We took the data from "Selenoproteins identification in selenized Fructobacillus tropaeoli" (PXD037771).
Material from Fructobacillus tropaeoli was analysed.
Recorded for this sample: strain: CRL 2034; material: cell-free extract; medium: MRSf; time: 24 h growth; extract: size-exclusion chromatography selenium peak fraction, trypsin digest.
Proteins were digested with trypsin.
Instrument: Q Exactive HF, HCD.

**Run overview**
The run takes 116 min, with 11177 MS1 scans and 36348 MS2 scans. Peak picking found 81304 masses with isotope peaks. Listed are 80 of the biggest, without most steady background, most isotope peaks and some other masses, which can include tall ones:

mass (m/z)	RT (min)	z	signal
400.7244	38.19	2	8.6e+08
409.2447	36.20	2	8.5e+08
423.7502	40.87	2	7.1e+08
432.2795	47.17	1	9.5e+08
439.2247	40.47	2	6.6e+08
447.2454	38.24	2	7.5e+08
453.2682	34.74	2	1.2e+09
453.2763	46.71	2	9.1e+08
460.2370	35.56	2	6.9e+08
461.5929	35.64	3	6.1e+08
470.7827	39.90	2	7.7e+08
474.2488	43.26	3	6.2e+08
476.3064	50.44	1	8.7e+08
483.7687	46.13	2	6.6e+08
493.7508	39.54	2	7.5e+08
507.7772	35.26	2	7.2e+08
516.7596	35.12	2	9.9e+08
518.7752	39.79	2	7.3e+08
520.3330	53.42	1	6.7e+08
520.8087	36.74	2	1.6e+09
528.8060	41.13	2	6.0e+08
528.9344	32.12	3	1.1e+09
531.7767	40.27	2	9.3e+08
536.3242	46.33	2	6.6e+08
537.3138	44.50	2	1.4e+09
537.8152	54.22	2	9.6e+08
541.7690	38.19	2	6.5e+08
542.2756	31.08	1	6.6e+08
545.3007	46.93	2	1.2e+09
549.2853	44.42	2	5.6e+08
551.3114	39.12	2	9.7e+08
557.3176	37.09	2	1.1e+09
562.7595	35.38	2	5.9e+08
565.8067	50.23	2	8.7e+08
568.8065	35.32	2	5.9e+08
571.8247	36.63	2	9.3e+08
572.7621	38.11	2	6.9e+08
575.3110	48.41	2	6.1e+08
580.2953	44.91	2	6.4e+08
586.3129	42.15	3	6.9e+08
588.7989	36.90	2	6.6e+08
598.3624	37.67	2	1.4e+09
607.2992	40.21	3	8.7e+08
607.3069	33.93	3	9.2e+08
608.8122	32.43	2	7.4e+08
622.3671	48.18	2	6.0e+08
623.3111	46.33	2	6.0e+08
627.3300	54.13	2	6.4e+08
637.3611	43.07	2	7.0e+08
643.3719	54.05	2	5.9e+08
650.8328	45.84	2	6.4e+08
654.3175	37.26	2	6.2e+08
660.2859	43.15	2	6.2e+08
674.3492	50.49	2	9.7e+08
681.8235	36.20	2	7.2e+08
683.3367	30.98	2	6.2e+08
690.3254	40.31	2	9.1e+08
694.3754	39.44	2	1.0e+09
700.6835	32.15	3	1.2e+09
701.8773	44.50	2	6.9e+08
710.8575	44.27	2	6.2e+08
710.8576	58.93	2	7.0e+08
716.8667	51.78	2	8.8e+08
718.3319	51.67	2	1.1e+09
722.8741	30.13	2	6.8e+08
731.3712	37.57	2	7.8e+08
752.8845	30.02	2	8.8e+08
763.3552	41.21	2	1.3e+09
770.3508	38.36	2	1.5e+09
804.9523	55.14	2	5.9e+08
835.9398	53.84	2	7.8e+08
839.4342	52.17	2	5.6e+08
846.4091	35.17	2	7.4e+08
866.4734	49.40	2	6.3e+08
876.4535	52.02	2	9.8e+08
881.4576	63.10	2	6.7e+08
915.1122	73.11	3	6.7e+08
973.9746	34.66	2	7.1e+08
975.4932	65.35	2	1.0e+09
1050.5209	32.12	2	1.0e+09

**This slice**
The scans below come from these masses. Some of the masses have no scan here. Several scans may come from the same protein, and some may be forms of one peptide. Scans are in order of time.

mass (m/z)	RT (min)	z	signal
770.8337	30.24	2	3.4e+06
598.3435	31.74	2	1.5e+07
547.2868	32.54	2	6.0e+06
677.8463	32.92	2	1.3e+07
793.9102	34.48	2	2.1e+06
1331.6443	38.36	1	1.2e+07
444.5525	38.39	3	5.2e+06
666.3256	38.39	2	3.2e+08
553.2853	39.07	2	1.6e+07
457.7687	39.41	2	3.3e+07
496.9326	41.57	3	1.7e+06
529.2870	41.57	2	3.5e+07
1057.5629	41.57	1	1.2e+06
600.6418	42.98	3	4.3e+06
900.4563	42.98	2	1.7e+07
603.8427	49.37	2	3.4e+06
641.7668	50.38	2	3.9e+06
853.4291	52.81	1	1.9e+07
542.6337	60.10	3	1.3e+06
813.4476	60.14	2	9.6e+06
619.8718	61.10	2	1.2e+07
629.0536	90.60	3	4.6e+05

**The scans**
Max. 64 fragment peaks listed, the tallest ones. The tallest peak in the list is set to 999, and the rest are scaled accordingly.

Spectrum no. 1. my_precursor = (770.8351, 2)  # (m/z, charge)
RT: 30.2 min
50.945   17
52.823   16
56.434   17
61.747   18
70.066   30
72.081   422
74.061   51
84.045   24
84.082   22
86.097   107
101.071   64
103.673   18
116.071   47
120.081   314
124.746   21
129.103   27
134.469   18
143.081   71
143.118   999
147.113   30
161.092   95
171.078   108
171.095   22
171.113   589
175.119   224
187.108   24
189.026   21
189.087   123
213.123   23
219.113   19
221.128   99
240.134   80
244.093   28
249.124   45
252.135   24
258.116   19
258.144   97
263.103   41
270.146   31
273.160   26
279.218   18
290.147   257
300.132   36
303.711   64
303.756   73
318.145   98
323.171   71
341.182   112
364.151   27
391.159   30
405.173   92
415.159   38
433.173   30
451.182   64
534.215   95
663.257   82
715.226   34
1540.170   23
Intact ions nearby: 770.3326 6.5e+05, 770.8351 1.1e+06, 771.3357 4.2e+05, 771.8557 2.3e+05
Best match: AVSTFDQQEEDDR with an M+1 precursor - confident
From: Na+/H+ antiporter (FTRO_0022160, A0A3F3GYC4)
Labelled peaks:
50.945   17 ?
52.823   16 ?
56.434   17 ?
61.747   18 ?
70.066   30 ?
72.081   422 imm(V)
74.061   51 imm(T)
84.045   24 imm(E-18)
84.082   22 ?
86.097   107 ?
101.071   64 imm(Q)
103.673   18 ?
116.071   47 ?
120.081   314 imm(F)
124.746   21 ?
129.103   27 ?
134.469   18 ?
143.081   71 ?
143.118   999 a2
147.113   30 ?
161.092   95 internal ST-28
171.078   108 internal ST-18
171.095   22 ?
171.113   589 b2
175.119   224 y1
187.108   24 internal VS
189.026   21 ?
189.087   123 internal ST
213.123   23 ?
219.113   19 ?
221.128   99 internal TF-28
240.134   80 b3-18
244.093   28 internal DQ
249.124   45 internal TF
252.135   24 ?
258.116   19 ?
258.144   97 b3
263.103   41 internal FD
270.146   31 ?
273.160   26 ?
279.218   18 ?
290.147   257 y2
300.132   36 ?
303.711   64 ?
303.756   73 ?
318.145   98 ?
323.171   71 ?
341.182   112 b4-18
364.151   27 internal TFD
391.159   30 internal FDQ
405.173   92 y3
415.159   38 ?
433.173   30 ?
451.182   64 y7-18^2
534.215   95 y4
663.257   82 y5
715.226   34 ?
1540.170   23 ?

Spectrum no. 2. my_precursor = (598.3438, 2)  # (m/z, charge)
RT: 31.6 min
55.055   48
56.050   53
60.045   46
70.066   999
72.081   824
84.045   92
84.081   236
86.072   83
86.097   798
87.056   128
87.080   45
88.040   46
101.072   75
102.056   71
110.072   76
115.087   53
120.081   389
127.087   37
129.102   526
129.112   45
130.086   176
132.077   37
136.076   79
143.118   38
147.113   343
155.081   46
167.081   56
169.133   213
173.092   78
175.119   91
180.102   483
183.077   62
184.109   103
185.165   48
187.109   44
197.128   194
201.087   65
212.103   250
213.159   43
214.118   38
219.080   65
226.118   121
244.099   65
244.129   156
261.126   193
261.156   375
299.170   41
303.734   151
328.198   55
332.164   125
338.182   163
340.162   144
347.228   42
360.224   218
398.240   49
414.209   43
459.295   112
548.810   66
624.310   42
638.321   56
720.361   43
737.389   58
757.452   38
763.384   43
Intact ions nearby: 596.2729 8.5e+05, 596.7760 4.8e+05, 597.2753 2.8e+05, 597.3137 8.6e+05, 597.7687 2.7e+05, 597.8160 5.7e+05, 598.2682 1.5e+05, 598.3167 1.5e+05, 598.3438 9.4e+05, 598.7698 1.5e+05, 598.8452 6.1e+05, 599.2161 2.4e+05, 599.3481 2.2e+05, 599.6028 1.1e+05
Best match: VPNQGQLVVNK - confident
From: Uncharacterized protein (FTRO_0012450, A0A3F3H6C8)
Labelled peaks:
55.055   48 ?
56.050   53 ?
60.045   46 ?
70.066   999 imm(P)
72.081   824 imm(V)
84.045   92 imm(Q-17)
84.081   236 imm(K-17)
86.072   83 ?
86.097   798 imm(L/I)
87.056   128 imm(N)
87.080   45 ?
88.040   46 ?
101.072   75 imm(Q)
102.056   71 ?
110.072   76 ?
115.087   53 ?
120.081   389 ?
127.087   37 ?
129.102   526 y1-18
129.112   45 ?
130.086   176 y1-17
132.077   37 ?
136.076   79 ?
143.118   38 ?
147.113   343 y1
155.081   46 ?
167.081   56 ?
169.133   213 a2
173.092   78 ?
175.119   91 ?
180.102   483 ?
183.077   62 ?
184.109   103 internal PN-28
185.165   48 internal LV-28
187.109   44 ?
197.128   194 b2
201.087   65 ?
212.103   250 internal PN
213.159   43 internal LV
214.118   38 internal VN
219.080   65 ?
226.118   121 ?
244.099   65 ?
244.129   156 y2-17
261.126   193 ?
261.156   375 y2
299.170   41 internal GQL
303.734   151 ?
328.198   55 ?
332.164   125 ?
338.182   163 ?
340.162   144 internal PNQ
347.228   42 ?
360.224   218 y3
398.240   49 internal GQLV
414.209   43 ?
459.295   112 y4
548.810   66 y10^2
624.310   42 b6
638.321   56 ?
720.361   43 b7-17
737.389   58 b7
757.452   38 y7
763.384   43 ?

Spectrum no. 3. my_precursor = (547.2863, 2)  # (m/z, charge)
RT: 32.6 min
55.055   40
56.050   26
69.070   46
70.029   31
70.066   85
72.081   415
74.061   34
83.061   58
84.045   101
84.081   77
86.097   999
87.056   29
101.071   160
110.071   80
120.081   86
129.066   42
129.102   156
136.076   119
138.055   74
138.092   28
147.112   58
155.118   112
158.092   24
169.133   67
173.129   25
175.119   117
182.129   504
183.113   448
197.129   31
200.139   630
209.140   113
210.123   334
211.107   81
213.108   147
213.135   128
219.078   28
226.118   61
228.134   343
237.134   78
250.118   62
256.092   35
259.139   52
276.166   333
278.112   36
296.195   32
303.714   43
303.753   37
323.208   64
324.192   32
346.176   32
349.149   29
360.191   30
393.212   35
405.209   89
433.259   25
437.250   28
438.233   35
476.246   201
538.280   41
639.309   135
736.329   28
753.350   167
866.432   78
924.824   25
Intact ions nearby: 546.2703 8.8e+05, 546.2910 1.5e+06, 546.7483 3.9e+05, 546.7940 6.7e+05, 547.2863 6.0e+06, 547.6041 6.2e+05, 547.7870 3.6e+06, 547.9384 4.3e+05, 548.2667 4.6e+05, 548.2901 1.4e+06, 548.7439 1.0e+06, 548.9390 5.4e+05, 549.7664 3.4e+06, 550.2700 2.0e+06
Best match: QVINYAETR - confident
From: Na+/H+ antiporter (FTRO_0022160, A0A3F3GYC4)
Labelled peaks:
55.055   40 ?
56.050   26 ?
69.070   46 ?
70.029   31 ?
70.066   85 ?
72.081   415 imm(V)
74.061   34 imm(T)
83.061   58 ?
84.045   101 imm(E-18)
84.081   77 ?
86.097   999 imm(L/I)
87.056   29 imm(N)
101.071   160 a1
110.071   80 ?
120.081   86 ?
129.066   42 ?
129.102   156 ?
136.076   119 imm(Y)
138.055   74 ?
138.092   28 ?
147.112   58 ?
155.118   112 ?
158.092   24 y1-17
169.133   67 ?
173.129   25 ?
175.119   117 y1
182.129   504 ?
183.113   448 ?
197.129   31 ?
200.139   630 a2
209.140   113 ?
210.123   334 b2-18
211.107   81 b2-17
213.108   147 ?
213.135   128 ?
219.078   28 ?
226.118   61 ?
228.134   343 b2
237.134   78 ?
250.118   62 internal NY-28
256.092   35 ?
259.139   52 y2-17
276.166   333 y2
278.112   36 internal NY
296.195   32 ?
303.714   43 ?
303.753   37 ?
323.208   64 b3-18
324.192   32 b3-17
346.176   32 ?
349.149   29 internal NYA
360.191   30 ?
393.212   35 ?
405.209   89 y3
433.259   25 ?
437.250   28 b4-18
438.233   35 b4-17
476.246   201 y4
538.280   41 p-18^2
639.309   135 y5
736.329   28 y6-17
753.350   167 y6
866.432   78 y7
924.824   25 ?

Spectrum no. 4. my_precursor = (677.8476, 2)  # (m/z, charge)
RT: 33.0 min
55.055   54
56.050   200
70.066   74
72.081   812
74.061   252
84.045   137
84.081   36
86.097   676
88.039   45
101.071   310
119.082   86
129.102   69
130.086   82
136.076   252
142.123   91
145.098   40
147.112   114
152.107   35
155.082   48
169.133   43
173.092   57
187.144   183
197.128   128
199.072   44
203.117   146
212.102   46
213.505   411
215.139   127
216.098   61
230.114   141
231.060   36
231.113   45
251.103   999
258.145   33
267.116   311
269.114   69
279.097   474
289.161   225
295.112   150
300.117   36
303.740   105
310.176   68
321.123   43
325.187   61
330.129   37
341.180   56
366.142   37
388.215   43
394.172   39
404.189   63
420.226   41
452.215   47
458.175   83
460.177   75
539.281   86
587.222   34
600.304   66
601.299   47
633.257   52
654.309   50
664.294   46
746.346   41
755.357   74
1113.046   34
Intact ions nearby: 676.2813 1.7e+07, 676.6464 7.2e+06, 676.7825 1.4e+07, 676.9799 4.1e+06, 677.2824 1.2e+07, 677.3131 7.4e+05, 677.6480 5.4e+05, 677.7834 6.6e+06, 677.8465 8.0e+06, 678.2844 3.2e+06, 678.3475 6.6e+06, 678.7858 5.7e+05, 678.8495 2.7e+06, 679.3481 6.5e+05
Best match: no reliable match

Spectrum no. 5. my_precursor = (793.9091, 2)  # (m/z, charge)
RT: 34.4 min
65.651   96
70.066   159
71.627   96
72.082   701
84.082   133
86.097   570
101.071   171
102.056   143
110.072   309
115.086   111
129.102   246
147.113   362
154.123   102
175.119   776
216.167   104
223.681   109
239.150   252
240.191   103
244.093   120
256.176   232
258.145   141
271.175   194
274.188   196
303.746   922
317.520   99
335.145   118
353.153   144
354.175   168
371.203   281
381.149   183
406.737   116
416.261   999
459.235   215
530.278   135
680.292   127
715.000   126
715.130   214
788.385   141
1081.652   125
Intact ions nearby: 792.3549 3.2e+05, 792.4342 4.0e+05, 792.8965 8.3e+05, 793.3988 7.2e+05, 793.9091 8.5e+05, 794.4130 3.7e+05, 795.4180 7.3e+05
Best match: VRDLTVDQEDQIR - likely
From: Small ribosomal subunit protein uS13 (rpsM, A0A3F3HFI0), if the peptide is right
Labelled peaks:
65.651   96 ?
70.066   159 ?
71.627   96 ?
72.082   701 imm(V)
84.082   133 ?
86.097   570 imm(L/I)
101.071   171 imm(Q)
102.056   143 imm(E)
110.072   309 ?
115.086   111 ?
129.102   246 ?
147.113   362 ?
154.123   102 ?
175.119   776 y1
216.167   104 ?
223.681   109 ?
239.150   252 b2-17
240.191   103 ?
244.093   120 internal DQ
256.176   232 b2
258.145   141 ?
271.175   194 y2-17
274.188   196 ?
303.746   922 ?
317.520   99 ?
335.145   118 ?
353.153   144 ?
354.175   168 b3-17
371.203   281 b3
381.149   183 ?
406.737   116 ?
416.261   999 y3
459.235   215 ?
530.278   135 ?
680.292   127 ?
715.000   126 ?
715.130   214 ?
788.385   141 y6
1081.652   125 ?

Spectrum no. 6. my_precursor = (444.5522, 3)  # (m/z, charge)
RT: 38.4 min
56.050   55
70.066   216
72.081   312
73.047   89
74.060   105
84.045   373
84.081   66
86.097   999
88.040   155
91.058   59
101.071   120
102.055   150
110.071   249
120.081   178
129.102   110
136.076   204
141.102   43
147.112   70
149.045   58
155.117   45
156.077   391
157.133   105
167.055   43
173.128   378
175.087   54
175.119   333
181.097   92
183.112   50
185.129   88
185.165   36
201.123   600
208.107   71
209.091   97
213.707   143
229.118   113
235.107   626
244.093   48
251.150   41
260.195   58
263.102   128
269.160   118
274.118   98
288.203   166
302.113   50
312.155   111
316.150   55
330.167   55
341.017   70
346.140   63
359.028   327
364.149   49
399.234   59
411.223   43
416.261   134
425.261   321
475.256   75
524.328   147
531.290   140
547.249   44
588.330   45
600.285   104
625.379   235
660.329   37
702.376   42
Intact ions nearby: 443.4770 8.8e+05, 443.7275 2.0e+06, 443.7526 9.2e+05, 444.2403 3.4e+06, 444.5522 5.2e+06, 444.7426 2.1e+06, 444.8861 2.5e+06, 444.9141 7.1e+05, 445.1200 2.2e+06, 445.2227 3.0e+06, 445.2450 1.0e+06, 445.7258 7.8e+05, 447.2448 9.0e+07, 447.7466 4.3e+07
Best match: DLTVDQEDQIR - confident
From: Small ribosomal subunit protein uS13 (rpsM, A0A3F3HFI0)
Labelled peaks:
56.050   55 ?
70.066   216 ?
72.081   312 imm(V)
73.047   89 ?
74.060   105 imm(T)
84.045   373 imm(E-18)
84.081   66 ?
86.097   999 imm(L/I)
88.040   155 a1
91.058   59 ?
101.071   120 imm(Q)
102.055   150 imm(E)
110.071   249 ?
120.081   178 ?
129.102   110 ?
136.076   204 ?
141.102   43 ?
147.112   70 ?
149.045   58 ?
155.117   45 ?
156.077   391 ?
157.133   105 ?
167.055   43 ?
173.128   378 ?
175.087   54 ?
175.119   333 y1
181.097   92 ?
183.112   50 ?
185.129   88 ?
185.165   36 ?
201.123   600 a2
208.107   71 ?
209.091   97 ?
213.707   143 ?
229.118   113 b2
235.107   626 ?
244.093   48 ?
251.150   41 ?
260.195   58 ?
263.102   128 ?
269.160   118 ?
274.118   98 ?
288.203   166 y2
302.113   50 ?
312.155   111 b3-18
316.150   55 internal TVD
330.167   55 b3
341.017   70 ?
346.140   63 ?
359.028   327 ?
364.149   49 ?
399.234   59 y3-17
411.223   43 b4-18
416.261   134 y3
425.261   321 ?
475.256   75 ?
524.328   147 ?
531.290   140 y4
547.249   44 ?
588.330   45 ?
600.285   104 ?
625.379   235 ?
660.329   37 y5
702.376   42 ?

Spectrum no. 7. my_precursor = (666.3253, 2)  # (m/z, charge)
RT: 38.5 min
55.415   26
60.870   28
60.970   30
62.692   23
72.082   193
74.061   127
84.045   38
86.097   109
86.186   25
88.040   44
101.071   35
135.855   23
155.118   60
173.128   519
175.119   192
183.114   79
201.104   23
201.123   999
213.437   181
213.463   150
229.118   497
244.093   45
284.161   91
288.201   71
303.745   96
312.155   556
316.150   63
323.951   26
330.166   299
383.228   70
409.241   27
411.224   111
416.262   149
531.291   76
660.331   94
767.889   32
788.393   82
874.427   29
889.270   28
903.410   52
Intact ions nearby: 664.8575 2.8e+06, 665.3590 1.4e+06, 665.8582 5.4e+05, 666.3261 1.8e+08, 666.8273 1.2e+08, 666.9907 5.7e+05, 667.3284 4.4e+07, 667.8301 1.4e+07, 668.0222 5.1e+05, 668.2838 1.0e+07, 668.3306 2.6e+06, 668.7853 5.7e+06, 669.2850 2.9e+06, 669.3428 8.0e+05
Same neutral mass as scan 6, at another charge and at about the same time. Shared peaks include scan 6's b2, b3, y1, y2, y3, y4 and y5.
Best match: DLTVDQEDQIR - confident
From: Small ribosomal subunit protein uS13 (rpsM, A0A3F3HFI0)
Labelled peaks:
55.415   26 ?
60.870   28 ?
60.970   30 ?
62.692   23 ?
72.082   193 imm(V)
74.061   127 imm(T)
84.045   38 imm(E-18)
86.097   109 imm(L/I)
86.186   25 ?
88.040   44 a1
101.071   35 imm(Q)
135.855   23 ?
155.118   60 ?
173.128   519 ?
175.119   192 y1
183.114   79 ?
201.104   23 ?
201.123   999 a2
213.437   181 ?
213.463   150 ?
229.118   497 b2
244.093   45 internal DQ
284.161   91 ?
288.201   71 y2
303.745   96 ?
312.155   556 b3-18
316.150   63 internal TVD
323.951   26 ?
330.166   299 b3
383.228   70 ?
409.241   27 ?
411.224   111 b4-18
416.262   149 y3
531.291   76 y4
660.331   94 y5
767.889   32 ?
788.393   82 y6
874.427   29 ?
889.270   28 ?
903.410   52 y7

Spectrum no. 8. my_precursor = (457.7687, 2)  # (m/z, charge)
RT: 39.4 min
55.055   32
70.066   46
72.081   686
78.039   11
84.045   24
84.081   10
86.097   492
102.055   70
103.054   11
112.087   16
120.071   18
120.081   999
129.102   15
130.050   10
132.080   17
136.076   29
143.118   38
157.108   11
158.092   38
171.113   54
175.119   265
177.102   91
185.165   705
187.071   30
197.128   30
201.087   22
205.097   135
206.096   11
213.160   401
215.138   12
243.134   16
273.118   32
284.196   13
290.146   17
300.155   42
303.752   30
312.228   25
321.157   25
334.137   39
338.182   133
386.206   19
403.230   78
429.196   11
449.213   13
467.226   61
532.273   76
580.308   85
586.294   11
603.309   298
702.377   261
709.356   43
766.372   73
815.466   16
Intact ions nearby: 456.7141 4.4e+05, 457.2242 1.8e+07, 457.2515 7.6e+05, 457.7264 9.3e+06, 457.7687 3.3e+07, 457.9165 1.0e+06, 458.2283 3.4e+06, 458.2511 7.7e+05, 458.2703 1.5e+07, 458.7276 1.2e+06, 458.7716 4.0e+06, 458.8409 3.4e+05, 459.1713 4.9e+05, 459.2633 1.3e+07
Best match: VLVAEIDR - confident
From: Uncharacterized protein (FTRO_0012450, A0A3F3H6C8)
Labelled peaks:
55.055   32 ?
70.066   46 ?
72.081   686 imm(V)
78.039   11 ?
84.045   24 imm(E-18)
84.081   10 ?
86.097   492 imm(L/I)
102.055   70 imm(E)
103.054   11 ?
112.087   16 imm(R-17)
120.071   18 ?
120.081   999 ?
129.102   15 ?
130.050   10 ?
132.080   17 ?
136.076   29 ?
143.118   38 internal VA-28
157.108   11 y1-18
158.092   38 y1-17
171.113   54 internal VA
175.119   265 y1
177.102   91 ?
185.165   705 a2
187.071   30 ?
197.128   30 ?
201.087   22 internal AE
205.097   135 ?
206.096   11 ?
213.160   401 b2
215.138   12 internal EI-28
243.134   16 internal EI
273.118   32 y2-17
284.196   13 internal LVA
290.146   17 y2
300.155   42 internal VAE
303.752   30 ?
312.228   25 b3
321.157   25 ?
334.137   39 ?
338.182   133 ?
386.206   19 y3-17
403.230   78 y3
429.196   11 internal AEID
449.213   13 ?
467.226   61 ?
532.273   76 y4
580.308   85 ?
586.294   11 ?
603.309   298 y5
702.377   261 y6
709.356   43 ?
766.372   73 ?
815.466   16 y7
Likely interfering peptide: FGELEYR [z=2] - 205.10 = b2 | 334.14 = b3 | 338.18 = y2 | 467.23 = y3 | 580.31 = y4 | 709.36 = y5 | 766.37 = y6

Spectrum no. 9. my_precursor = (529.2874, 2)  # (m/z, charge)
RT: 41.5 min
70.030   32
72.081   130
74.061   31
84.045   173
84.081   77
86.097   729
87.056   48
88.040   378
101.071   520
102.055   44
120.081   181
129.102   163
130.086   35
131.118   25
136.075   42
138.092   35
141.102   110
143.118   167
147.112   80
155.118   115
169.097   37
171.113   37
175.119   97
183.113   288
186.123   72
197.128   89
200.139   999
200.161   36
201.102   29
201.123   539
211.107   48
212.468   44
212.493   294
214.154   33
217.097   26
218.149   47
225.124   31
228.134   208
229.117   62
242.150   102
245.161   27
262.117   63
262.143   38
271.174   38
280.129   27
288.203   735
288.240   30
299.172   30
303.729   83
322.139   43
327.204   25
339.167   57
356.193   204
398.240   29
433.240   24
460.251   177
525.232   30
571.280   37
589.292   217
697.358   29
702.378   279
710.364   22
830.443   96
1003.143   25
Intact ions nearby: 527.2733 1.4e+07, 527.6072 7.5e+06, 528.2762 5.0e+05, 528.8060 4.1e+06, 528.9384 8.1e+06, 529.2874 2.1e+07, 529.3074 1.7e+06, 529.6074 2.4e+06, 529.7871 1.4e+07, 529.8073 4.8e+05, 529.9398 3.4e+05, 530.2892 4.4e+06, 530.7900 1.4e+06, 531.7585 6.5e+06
Best match: NLQLEGDLR - confident
From: Small ribosomal subunit protein uS13 (rpsM, A0A3F3HFI0)
Labelled peaks:
70.030   32 ?
72.081   130 ?
74.061   31 ?
84.045   173 imm(E-18)
84.081   77 ?
86.097   729 imm(L/I)
87.056   48 a1
88.040   378 imm(D)
101.071   520 imm(Q)
102.055   44 imm(E)
120.081   181 ?
129.102   163 ?
130.086   35 ?
131.118   25 ?
136.075   42 ?
138.092   35 ?
141.102   110 ?
143.118   167 ?
147.112   80 ?
155.118   115 ?
169.097   37 ?
171.113   37 ?
175.119   97 y1
183.113   288 ?
186.123   72 ?
197.128   89 ?
200.139   999 a2
200.161   36 ?
201.102   29 ?
201.123   539 internal DL-28
211.107   48 b2-17
212.468   44 ?
212.493   294 ?
214.154   33 internal LQ-28
217.097   26 ?
218.149   47 ?
225.124   31 ?
228.134   208 b2
229.117   62 internal DL
242.150   102 internal LQ
245.161   27 ?
262.117   63 ?
262.143   38 ?
271.174   38 y2-17
280.129   27 ?
288.203   735 y2
288.240   30 ?
299.172   30 ?
303.729   83 ?
322.139   43 ?
327.204   25 ?
339.167   57 b3-17
356.193   204 b3
398.240   29 ?
433.240   24 ?
460.251   177 y4
525.232   30 ?
571.280   37 y5-18
589.292   217 y5
697.358   29 ?
702.378   279 y6
710.364   22 ?
830.443   96 y7
1003.143   25 ?

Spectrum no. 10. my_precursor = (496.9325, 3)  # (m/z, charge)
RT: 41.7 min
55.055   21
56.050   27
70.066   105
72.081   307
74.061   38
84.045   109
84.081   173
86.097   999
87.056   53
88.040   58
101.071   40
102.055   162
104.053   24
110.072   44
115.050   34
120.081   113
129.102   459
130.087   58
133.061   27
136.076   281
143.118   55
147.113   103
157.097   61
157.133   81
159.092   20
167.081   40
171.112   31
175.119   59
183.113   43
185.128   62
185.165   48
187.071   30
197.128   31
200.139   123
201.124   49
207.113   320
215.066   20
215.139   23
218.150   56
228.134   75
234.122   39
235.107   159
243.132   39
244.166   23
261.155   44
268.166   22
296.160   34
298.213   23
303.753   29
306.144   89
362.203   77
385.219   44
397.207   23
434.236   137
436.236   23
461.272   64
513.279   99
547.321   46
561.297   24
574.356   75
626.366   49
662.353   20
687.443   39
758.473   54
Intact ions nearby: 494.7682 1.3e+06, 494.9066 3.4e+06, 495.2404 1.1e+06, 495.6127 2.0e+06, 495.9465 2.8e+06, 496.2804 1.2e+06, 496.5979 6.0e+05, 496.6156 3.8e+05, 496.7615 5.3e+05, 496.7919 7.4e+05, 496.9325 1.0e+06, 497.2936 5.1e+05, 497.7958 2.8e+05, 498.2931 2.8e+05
Best match: RLDQIEADLGTTR with an M+1 precursor - probable
From: Na+/H+ antiporter (FTRO_0022160, A0A3F3GYC4)
Labelled peaks:
55.055   21 ?
56.050   27 ?
70.066   105 ?
72.081   307 ?
74.061   38 imm(T)
84.045   109 imm(E-18)
84.081   173 ?
86.097   999 imm(L/I)
87.056   53 ?
88.040   58 imm(D)
101.071   40 imm(Q)
102.055   162 imm(E)
104.053   24 ?
110.072   44 ?
115.050   34 ?
120.081   113 ?
129.102   459 ?
130.087   58 ?
133.061   27 ?
136.076   281 ?
143.118   55 ?
147.113   103 ?
157.097   61 ?
157.133   81 ?
159.092   20 ?
167.081   40 ?
171.112   31 ?
175.119   59 y1
183.113   43 ?
185.128   62 ?
185.165   48 ?
187.071   30 ?
197.128   31 ?
200.139   123 ?
201.124   49 ?
207.113   320 ?
215.066   20 ?
215.139   23 ?
218.150   56 ?
228.134   75 ?
234.122   39 ?
235.107   159 ?
243.132   39 ?
244.166   23 ?
261.155   44 ?
268.166   22 ?
296.160   34 ?
298.213   23 ?
303.753   29 ?
306.144   89 ?
362.203   77 ?
385.219   44 b3
397.207   23 ?
434.236   137 y4
436.236   23 ?
461.272   64 ?
513.279   99 b4
547.321   46 y5
561.297   24 ?
574.356   75 ?
626.366   49 b5
662.353   20 y6
687.443   39 ?
758.473   54 ?

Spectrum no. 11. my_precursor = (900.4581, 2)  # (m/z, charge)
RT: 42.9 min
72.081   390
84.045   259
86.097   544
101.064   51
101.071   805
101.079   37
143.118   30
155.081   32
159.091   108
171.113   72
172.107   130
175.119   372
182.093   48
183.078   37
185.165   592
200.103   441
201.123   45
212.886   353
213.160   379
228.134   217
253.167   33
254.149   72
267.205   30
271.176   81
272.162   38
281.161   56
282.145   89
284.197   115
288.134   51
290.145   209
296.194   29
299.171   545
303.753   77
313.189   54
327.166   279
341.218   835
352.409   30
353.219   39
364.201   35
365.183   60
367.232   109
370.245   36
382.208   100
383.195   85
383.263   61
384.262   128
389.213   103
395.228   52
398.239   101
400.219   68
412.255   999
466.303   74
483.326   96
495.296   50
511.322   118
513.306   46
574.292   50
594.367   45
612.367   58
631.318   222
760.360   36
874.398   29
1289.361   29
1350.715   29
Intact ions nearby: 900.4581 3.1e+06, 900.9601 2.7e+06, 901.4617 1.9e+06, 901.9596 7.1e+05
Best match: LVQAVTWQNEGGQVDR - confident
From: Uncharacterized protein (FTRO_0012450, A0A3F3H6C8)
Labelled peaks:
72.081   390 imm(V)
84.045   259 imm(E-18)
86.097   544 imm(L/I)
101.064   51 ?
101.071   805 imm(Q)
101.079   37 ?
143.118   30 internal AV-28
155.081   32 ?
159.091   108 imm(W)
171.113   72 internal AV
172.107   130 internal QA-28
175.119   372 y1
182.093   48 ?
183.078   37 ?
185.165   592 a2
200.103   441 internal QA
201.123   45 internal VT
212.886   353 ?
213.160   379 b2
228.134   217 internal VQ
253.167   33 ?
254.149   72 internal AVT-18
267.205   30 ?
271.176   81 ?
272.162   38 internal AVT
281.161   56 ?
282.145   89 ?
284.197   115 ?
288.134   51 internal TW
290.145   209 y2
296.194   29 ?
299.171   545 internal VQA
303.753   77 ?
313.189   54 ?
327.166   279 ?
341.218   835 b3
352.409   30 ?
353.219   39 ?
364.201   35 ?
365.183   60 ?
367.232   109 ?
370.245   36 ?
382.208   100 ?
383.195   85 ?
383.263   61 ?
384.262   128 a4
389.213   103 y3
395.228   52 b4-17
398.239   101 internal VQAV
400.219   68 internal QAVT
412.255   999 b4
466.303   74 ?
483.326   96 a5
495.296   50 ?
511.322   118 b5
513.306   46 ?
574.292   50 y5
594.367   45 b6-18
612.367   58 b6
631.318   222 y6
760.360   36 y7
874.398   29 y8
1289.361   29 ?
1350.715   29 ?

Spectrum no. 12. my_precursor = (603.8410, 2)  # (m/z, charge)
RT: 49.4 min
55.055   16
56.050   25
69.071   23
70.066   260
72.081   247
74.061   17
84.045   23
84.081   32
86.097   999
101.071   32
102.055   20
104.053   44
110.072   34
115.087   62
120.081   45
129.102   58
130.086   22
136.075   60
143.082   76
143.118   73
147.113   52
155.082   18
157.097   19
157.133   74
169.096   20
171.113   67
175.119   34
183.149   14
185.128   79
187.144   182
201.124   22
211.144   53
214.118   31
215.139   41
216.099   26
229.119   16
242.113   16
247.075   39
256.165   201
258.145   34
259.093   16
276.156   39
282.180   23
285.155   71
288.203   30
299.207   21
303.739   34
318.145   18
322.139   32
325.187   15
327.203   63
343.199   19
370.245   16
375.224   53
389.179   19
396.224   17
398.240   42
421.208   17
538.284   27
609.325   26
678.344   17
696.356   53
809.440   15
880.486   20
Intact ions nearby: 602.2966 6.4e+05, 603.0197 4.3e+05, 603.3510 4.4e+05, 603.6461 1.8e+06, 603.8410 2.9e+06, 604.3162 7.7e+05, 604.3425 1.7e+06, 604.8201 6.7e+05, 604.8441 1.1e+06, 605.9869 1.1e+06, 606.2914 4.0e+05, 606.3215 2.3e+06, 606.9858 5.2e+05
Best match: AAIAAISAYVEK - confident
From: Na+/H+ antiporter (FTRO_0022160, A0A3F3GYC4)
Labelled peaks:
55.055   16 ?
56.050   25 ?
69.071   23 ?
70.066   260 ?
72.081   247 imm(V)
74.061   17 ?
84.045   23 imm(E-18)
84.081   32 imm(K-17)
86.097   999 imm(L/I)
101.071   32 ?
102.055   20 imm(E)
104.053   44 ?
110.072   34 ?
115.087   62 a2
120.081   45 ?
129.102   58 y1-18
130.086   22 y1-17
136.075   60 imm(Y)
143.082   76 b2
143.118   73 ?
147.113   52 y1
155.082   18 ?
157.097   19 ?
157.133   74 internal AI-28
169.096   20 ?
171.113   67 ?
175.119   34 ?
183.149   14 ?
185.128   79 internal AI
187.144   182 ?
201.124   22 internal IS
211.144   53 ?
214.118   31 ?
215.139   41 ?
216.099   26 ?
229.119   16 internal VE
242.113   16 ?
247.075   39 ?
256.165   201 b3
258.145   34 y2-18
259.093   16 ?
276.156   39 y2
282.180   23 ?
285.155   71 ?
288.203   30 ?
299.207   21 a4
303.739   34 ?
318.145   18 ?
322.139   32 internal SAY
325.187   15 ?
327.203   63 b4
343.199   19 internal AAIS
370.245   16 a5
375.224   53 y3
389.179   19 ?
396.224   17 ?
398.240   42 b5
421.208   17 internal SAYV
538.284   27 y4
609.325   26 y5
678.344   17 y6-18
696.356   53 y6
809.440   15 y7
880.486   20 y8

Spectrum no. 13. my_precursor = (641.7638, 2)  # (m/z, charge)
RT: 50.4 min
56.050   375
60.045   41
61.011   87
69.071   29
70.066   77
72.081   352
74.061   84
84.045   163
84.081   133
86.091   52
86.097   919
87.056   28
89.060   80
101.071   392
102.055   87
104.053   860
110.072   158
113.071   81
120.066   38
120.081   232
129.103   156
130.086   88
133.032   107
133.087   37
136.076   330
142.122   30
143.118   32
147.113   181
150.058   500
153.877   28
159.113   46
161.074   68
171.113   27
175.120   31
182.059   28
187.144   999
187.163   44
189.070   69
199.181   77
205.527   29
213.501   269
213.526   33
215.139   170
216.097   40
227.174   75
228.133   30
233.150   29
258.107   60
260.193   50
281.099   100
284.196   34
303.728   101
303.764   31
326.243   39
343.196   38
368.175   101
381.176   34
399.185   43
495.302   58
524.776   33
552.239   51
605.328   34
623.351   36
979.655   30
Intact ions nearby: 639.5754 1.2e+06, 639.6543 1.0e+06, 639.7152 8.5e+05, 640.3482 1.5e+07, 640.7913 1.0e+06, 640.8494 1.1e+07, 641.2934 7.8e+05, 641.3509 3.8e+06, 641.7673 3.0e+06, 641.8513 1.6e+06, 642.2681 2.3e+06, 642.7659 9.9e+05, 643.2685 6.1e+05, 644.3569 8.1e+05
Best match: unassigned

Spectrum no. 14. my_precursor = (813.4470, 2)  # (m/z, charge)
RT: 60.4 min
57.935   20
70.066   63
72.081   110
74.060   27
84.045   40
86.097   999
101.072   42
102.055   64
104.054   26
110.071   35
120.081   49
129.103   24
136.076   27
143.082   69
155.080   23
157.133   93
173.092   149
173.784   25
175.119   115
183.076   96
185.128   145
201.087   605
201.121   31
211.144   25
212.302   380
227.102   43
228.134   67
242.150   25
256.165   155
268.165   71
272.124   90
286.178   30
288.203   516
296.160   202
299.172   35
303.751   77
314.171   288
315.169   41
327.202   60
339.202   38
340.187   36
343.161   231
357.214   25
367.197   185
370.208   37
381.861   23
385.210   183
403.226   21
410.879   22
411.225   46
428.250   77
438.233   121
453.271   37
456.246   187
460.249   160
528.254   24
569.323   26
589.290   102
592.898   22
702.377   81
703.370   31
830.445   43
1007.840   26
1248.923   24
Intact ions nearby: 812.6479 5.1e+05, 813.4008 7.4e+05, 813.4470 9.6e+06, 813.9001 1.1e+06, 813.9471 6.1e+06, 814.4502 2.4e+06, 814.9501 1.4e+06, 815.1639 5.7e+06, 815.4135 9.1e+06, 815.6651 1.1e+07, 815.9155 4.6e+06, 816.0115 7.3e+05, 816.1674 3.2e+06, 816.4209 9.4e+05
Compared with scan 9, the neutral mass is about 568.32 Da heavier. Shared peaks include scan 9's y1, y2, y4, y5, y6 and y7.
Best match: EAIAALNLQLEGDLR - confident
From: Small ribosomal subunit protein uS13 (rpsM, A0A3F3HFI0)
Labelled peaks:
57.935   20 ?
70.066   63 ?
72.081   110 ?
74.060   27 ?
84.045   40 imm(E-18)
86.097   999 imm(L/I)
101.072   42 imm(Q)
102.055   64 a1
104.054   26 ?
110.071   35 ?
120.081   49 ?
129.103   24 ?
136.076   27 ?
143.082   69 internal AA
155.080   23 ?
157.133   93 internal AI-28
173.092   149 a2
173.784   25 ?
175.119   115 y1
183.076   96 b2-18
185.128   145 internal AI
201.087   605 b2
201.121   31 ?
211.144   25 ?
212.302   380 ?
227.102   43 ?
228.134   67 internal LN
242.150   25 internal LQ
256.165   155 internal AIA
268.165   71 ?
272.124   90 ?
286.178   30 a3
288.203   516 y2
296.160   202 b3-18
299.172   35 internal ALN
303.751   77 ?
314.171   288 b3
315.169   41 ?
327.202   60 internal AIAA
339.202   38 ?
340.187   36 ?
343.161   231 ?
357.214   25 a4
367.197   185 b4-18
370.208   37 internal AALN
381.861   23 ?
385.210   183 b4
403.226   21 y3
410.879   22 ?
411.225   46 ?
428.250   77 a5
438.233   121 b5-18
453.271   37 ?
456.246   187 b5
460.249   160 y4
528.254   24 ?
569.323   26 b6
589.290   102 y5
592.898   22 ?
702.377   81 y6
703.370   31 ?
830.445   43 y7
1007.840   26 ?
1248.923   24 ?

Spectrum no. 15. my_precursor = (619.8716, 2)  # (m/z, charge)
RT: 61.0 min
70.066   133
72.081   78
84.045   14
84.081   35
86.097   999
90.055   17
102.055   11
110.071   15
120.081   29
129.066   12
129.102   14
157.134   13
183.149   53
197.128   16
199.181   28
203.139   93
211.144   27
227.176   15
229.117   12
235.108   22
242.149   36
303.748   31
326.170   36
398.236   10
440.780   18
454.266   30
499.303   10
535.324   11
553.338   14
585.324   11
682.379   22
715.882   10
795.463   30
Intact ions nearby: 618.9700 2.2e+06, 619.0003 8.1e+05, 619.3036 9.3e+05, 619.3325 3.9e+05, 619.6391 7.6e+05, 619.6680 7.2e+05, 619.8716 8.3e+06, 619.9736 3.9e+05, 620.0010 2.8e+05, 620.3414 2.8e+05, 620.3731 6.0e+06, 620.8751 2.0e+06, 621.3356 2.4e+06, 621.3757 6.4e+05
Best match: AGLPLDKVELLA - probable
From: Uncharacterized protein (FTRO_0012450, A0A3F3H6C8)
Labelled peaks:
70.066   133 imm(P)
72.081   78 imm(V)
84.045   14 imm(E-18)
84.081   35 imm(K-17)
86.097   999 imm(L/I)
90.055   17 y1
102.055   11 imm(E)
110.071   15 ?
120.081   29 ?
129.066   12 b2
129.102   14 ?
157.134   13 ?
183.149   53 internal LP-28
197.128   16 ?
199.181   28 internal LL-28
203.139   93 y2
211.144   27 internal LP
227.176   15 internal LL
229.117   12 internal LD
235.108   22 ?
242.149   36 b3
303.748   31 ?
326.170   36 internal PLD
398.236   10 ?
440.780   18 ?
454.266   30 internal PLDK
499.303   10 y9^2
535.324   11 ?
553.338   14 internal PLDKV
585.324   11 ?
682.379   22 internal PLDKVE
715.882   10 ?
795.463   30 ?

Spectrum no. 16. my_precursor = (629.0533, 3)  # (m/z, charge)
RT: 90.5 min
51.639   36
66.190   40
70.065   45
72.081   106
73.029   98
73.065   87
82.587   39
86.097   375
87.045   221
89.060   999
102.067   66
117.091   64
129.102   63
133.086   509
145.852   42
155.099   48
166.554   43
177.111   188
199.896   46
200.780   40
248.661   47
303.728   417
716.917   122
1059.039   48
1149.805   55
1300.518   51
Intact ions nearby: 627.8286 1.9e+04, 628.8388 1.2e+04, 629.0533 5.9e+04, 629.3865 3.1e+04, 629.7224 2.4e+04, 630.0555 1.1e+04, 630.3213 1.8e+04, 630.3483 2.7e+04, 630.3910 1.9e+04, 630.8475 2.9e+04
Best match: unidentified

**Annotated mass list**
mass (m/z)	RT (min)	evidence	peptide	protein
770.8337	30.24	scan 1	AVSTFDQQEEDDR with an M+1 precursor	Na+/H+ antiporter (A0A3F3GYC4)
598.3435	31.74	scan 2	VPNQGQLVVNK	Uncharacterized protein (A0A3F3H6C8)
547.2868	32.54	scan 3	QVINYAETR	Na+/H+ antiporter (A0A3F3GYC4)
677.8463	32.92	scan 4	unassigned	-
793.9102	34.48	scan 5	VRDLTVDQEDQIR (uncertain)	rpsM, if the peptide is right
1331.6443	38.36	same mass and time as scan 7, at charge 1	DLTVDQEDQIR	rpsM
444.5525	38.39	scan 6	DLTVDQEDQIR	rpsM
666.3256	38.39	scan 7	DLTVDQEDQIR	rpsM
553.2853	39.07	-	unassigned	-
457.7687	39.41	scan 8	VLVAEIDR	Uncharacterized protein (A0A3F3H6C8)
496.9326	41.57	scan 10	RLDQIEADLGTTR with an M+1 precursor	Na+/H+ antiporter (A0A3F3GYC4)
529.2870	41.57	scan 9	NLQLEGDLR	rpsM
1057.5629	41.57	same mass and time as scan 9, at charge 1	NLQLEGDLR	rpsM
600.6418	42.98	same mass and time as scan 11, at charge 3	LVQAVTWQNEGGQVDR	Uncharacterized protein (A0A3F3H6C8)
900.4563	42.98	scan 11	LVQAVTWQNEGGQVDR	Uncharacterized protein (A0A3F3H6C8)
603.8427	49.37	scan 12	AAIAAISAYVEK	Na+/H+ antiporter (A0A3F3GYC4)
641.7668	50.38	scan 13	unassigned	-
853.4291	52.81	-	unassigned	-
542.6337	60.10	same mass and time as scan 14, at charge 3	EAIAALNLQLEGDLR	rpsM
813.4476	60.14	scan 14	EAIAALNLQLEGDLR	rpsM
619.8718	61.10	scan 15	AGLPLDKVELLA	Uncharacterized protein (A0A3F3H6C8)
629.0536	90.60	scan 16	unassigned	-

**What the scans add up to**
- Scans 1, 3, 10 and 12: 4 peptides of Na+/H+ antiporter (FTRO_0022160, A0A3F3GYC4). These scans cover residues 536-548, 593-604, 635-647 and 683-691 of its 699 residues.
- Scans 2, 8, 11 and 15: 4 peptides of Uncharacterized protein (FTRO_0012450, A0A3F3H6C8). These scans cover residues 80-90, 115-130, 253-260 and 266-277 of its 277 residues.
- Scans 6, 7, 9 and 14: 3 peptides of Small ribosomal subunit protein uS13 (rpsM, A0A3F3HFI0). These scans cover residues 47-72 of its 123 residues. Scan 5 may belong here too.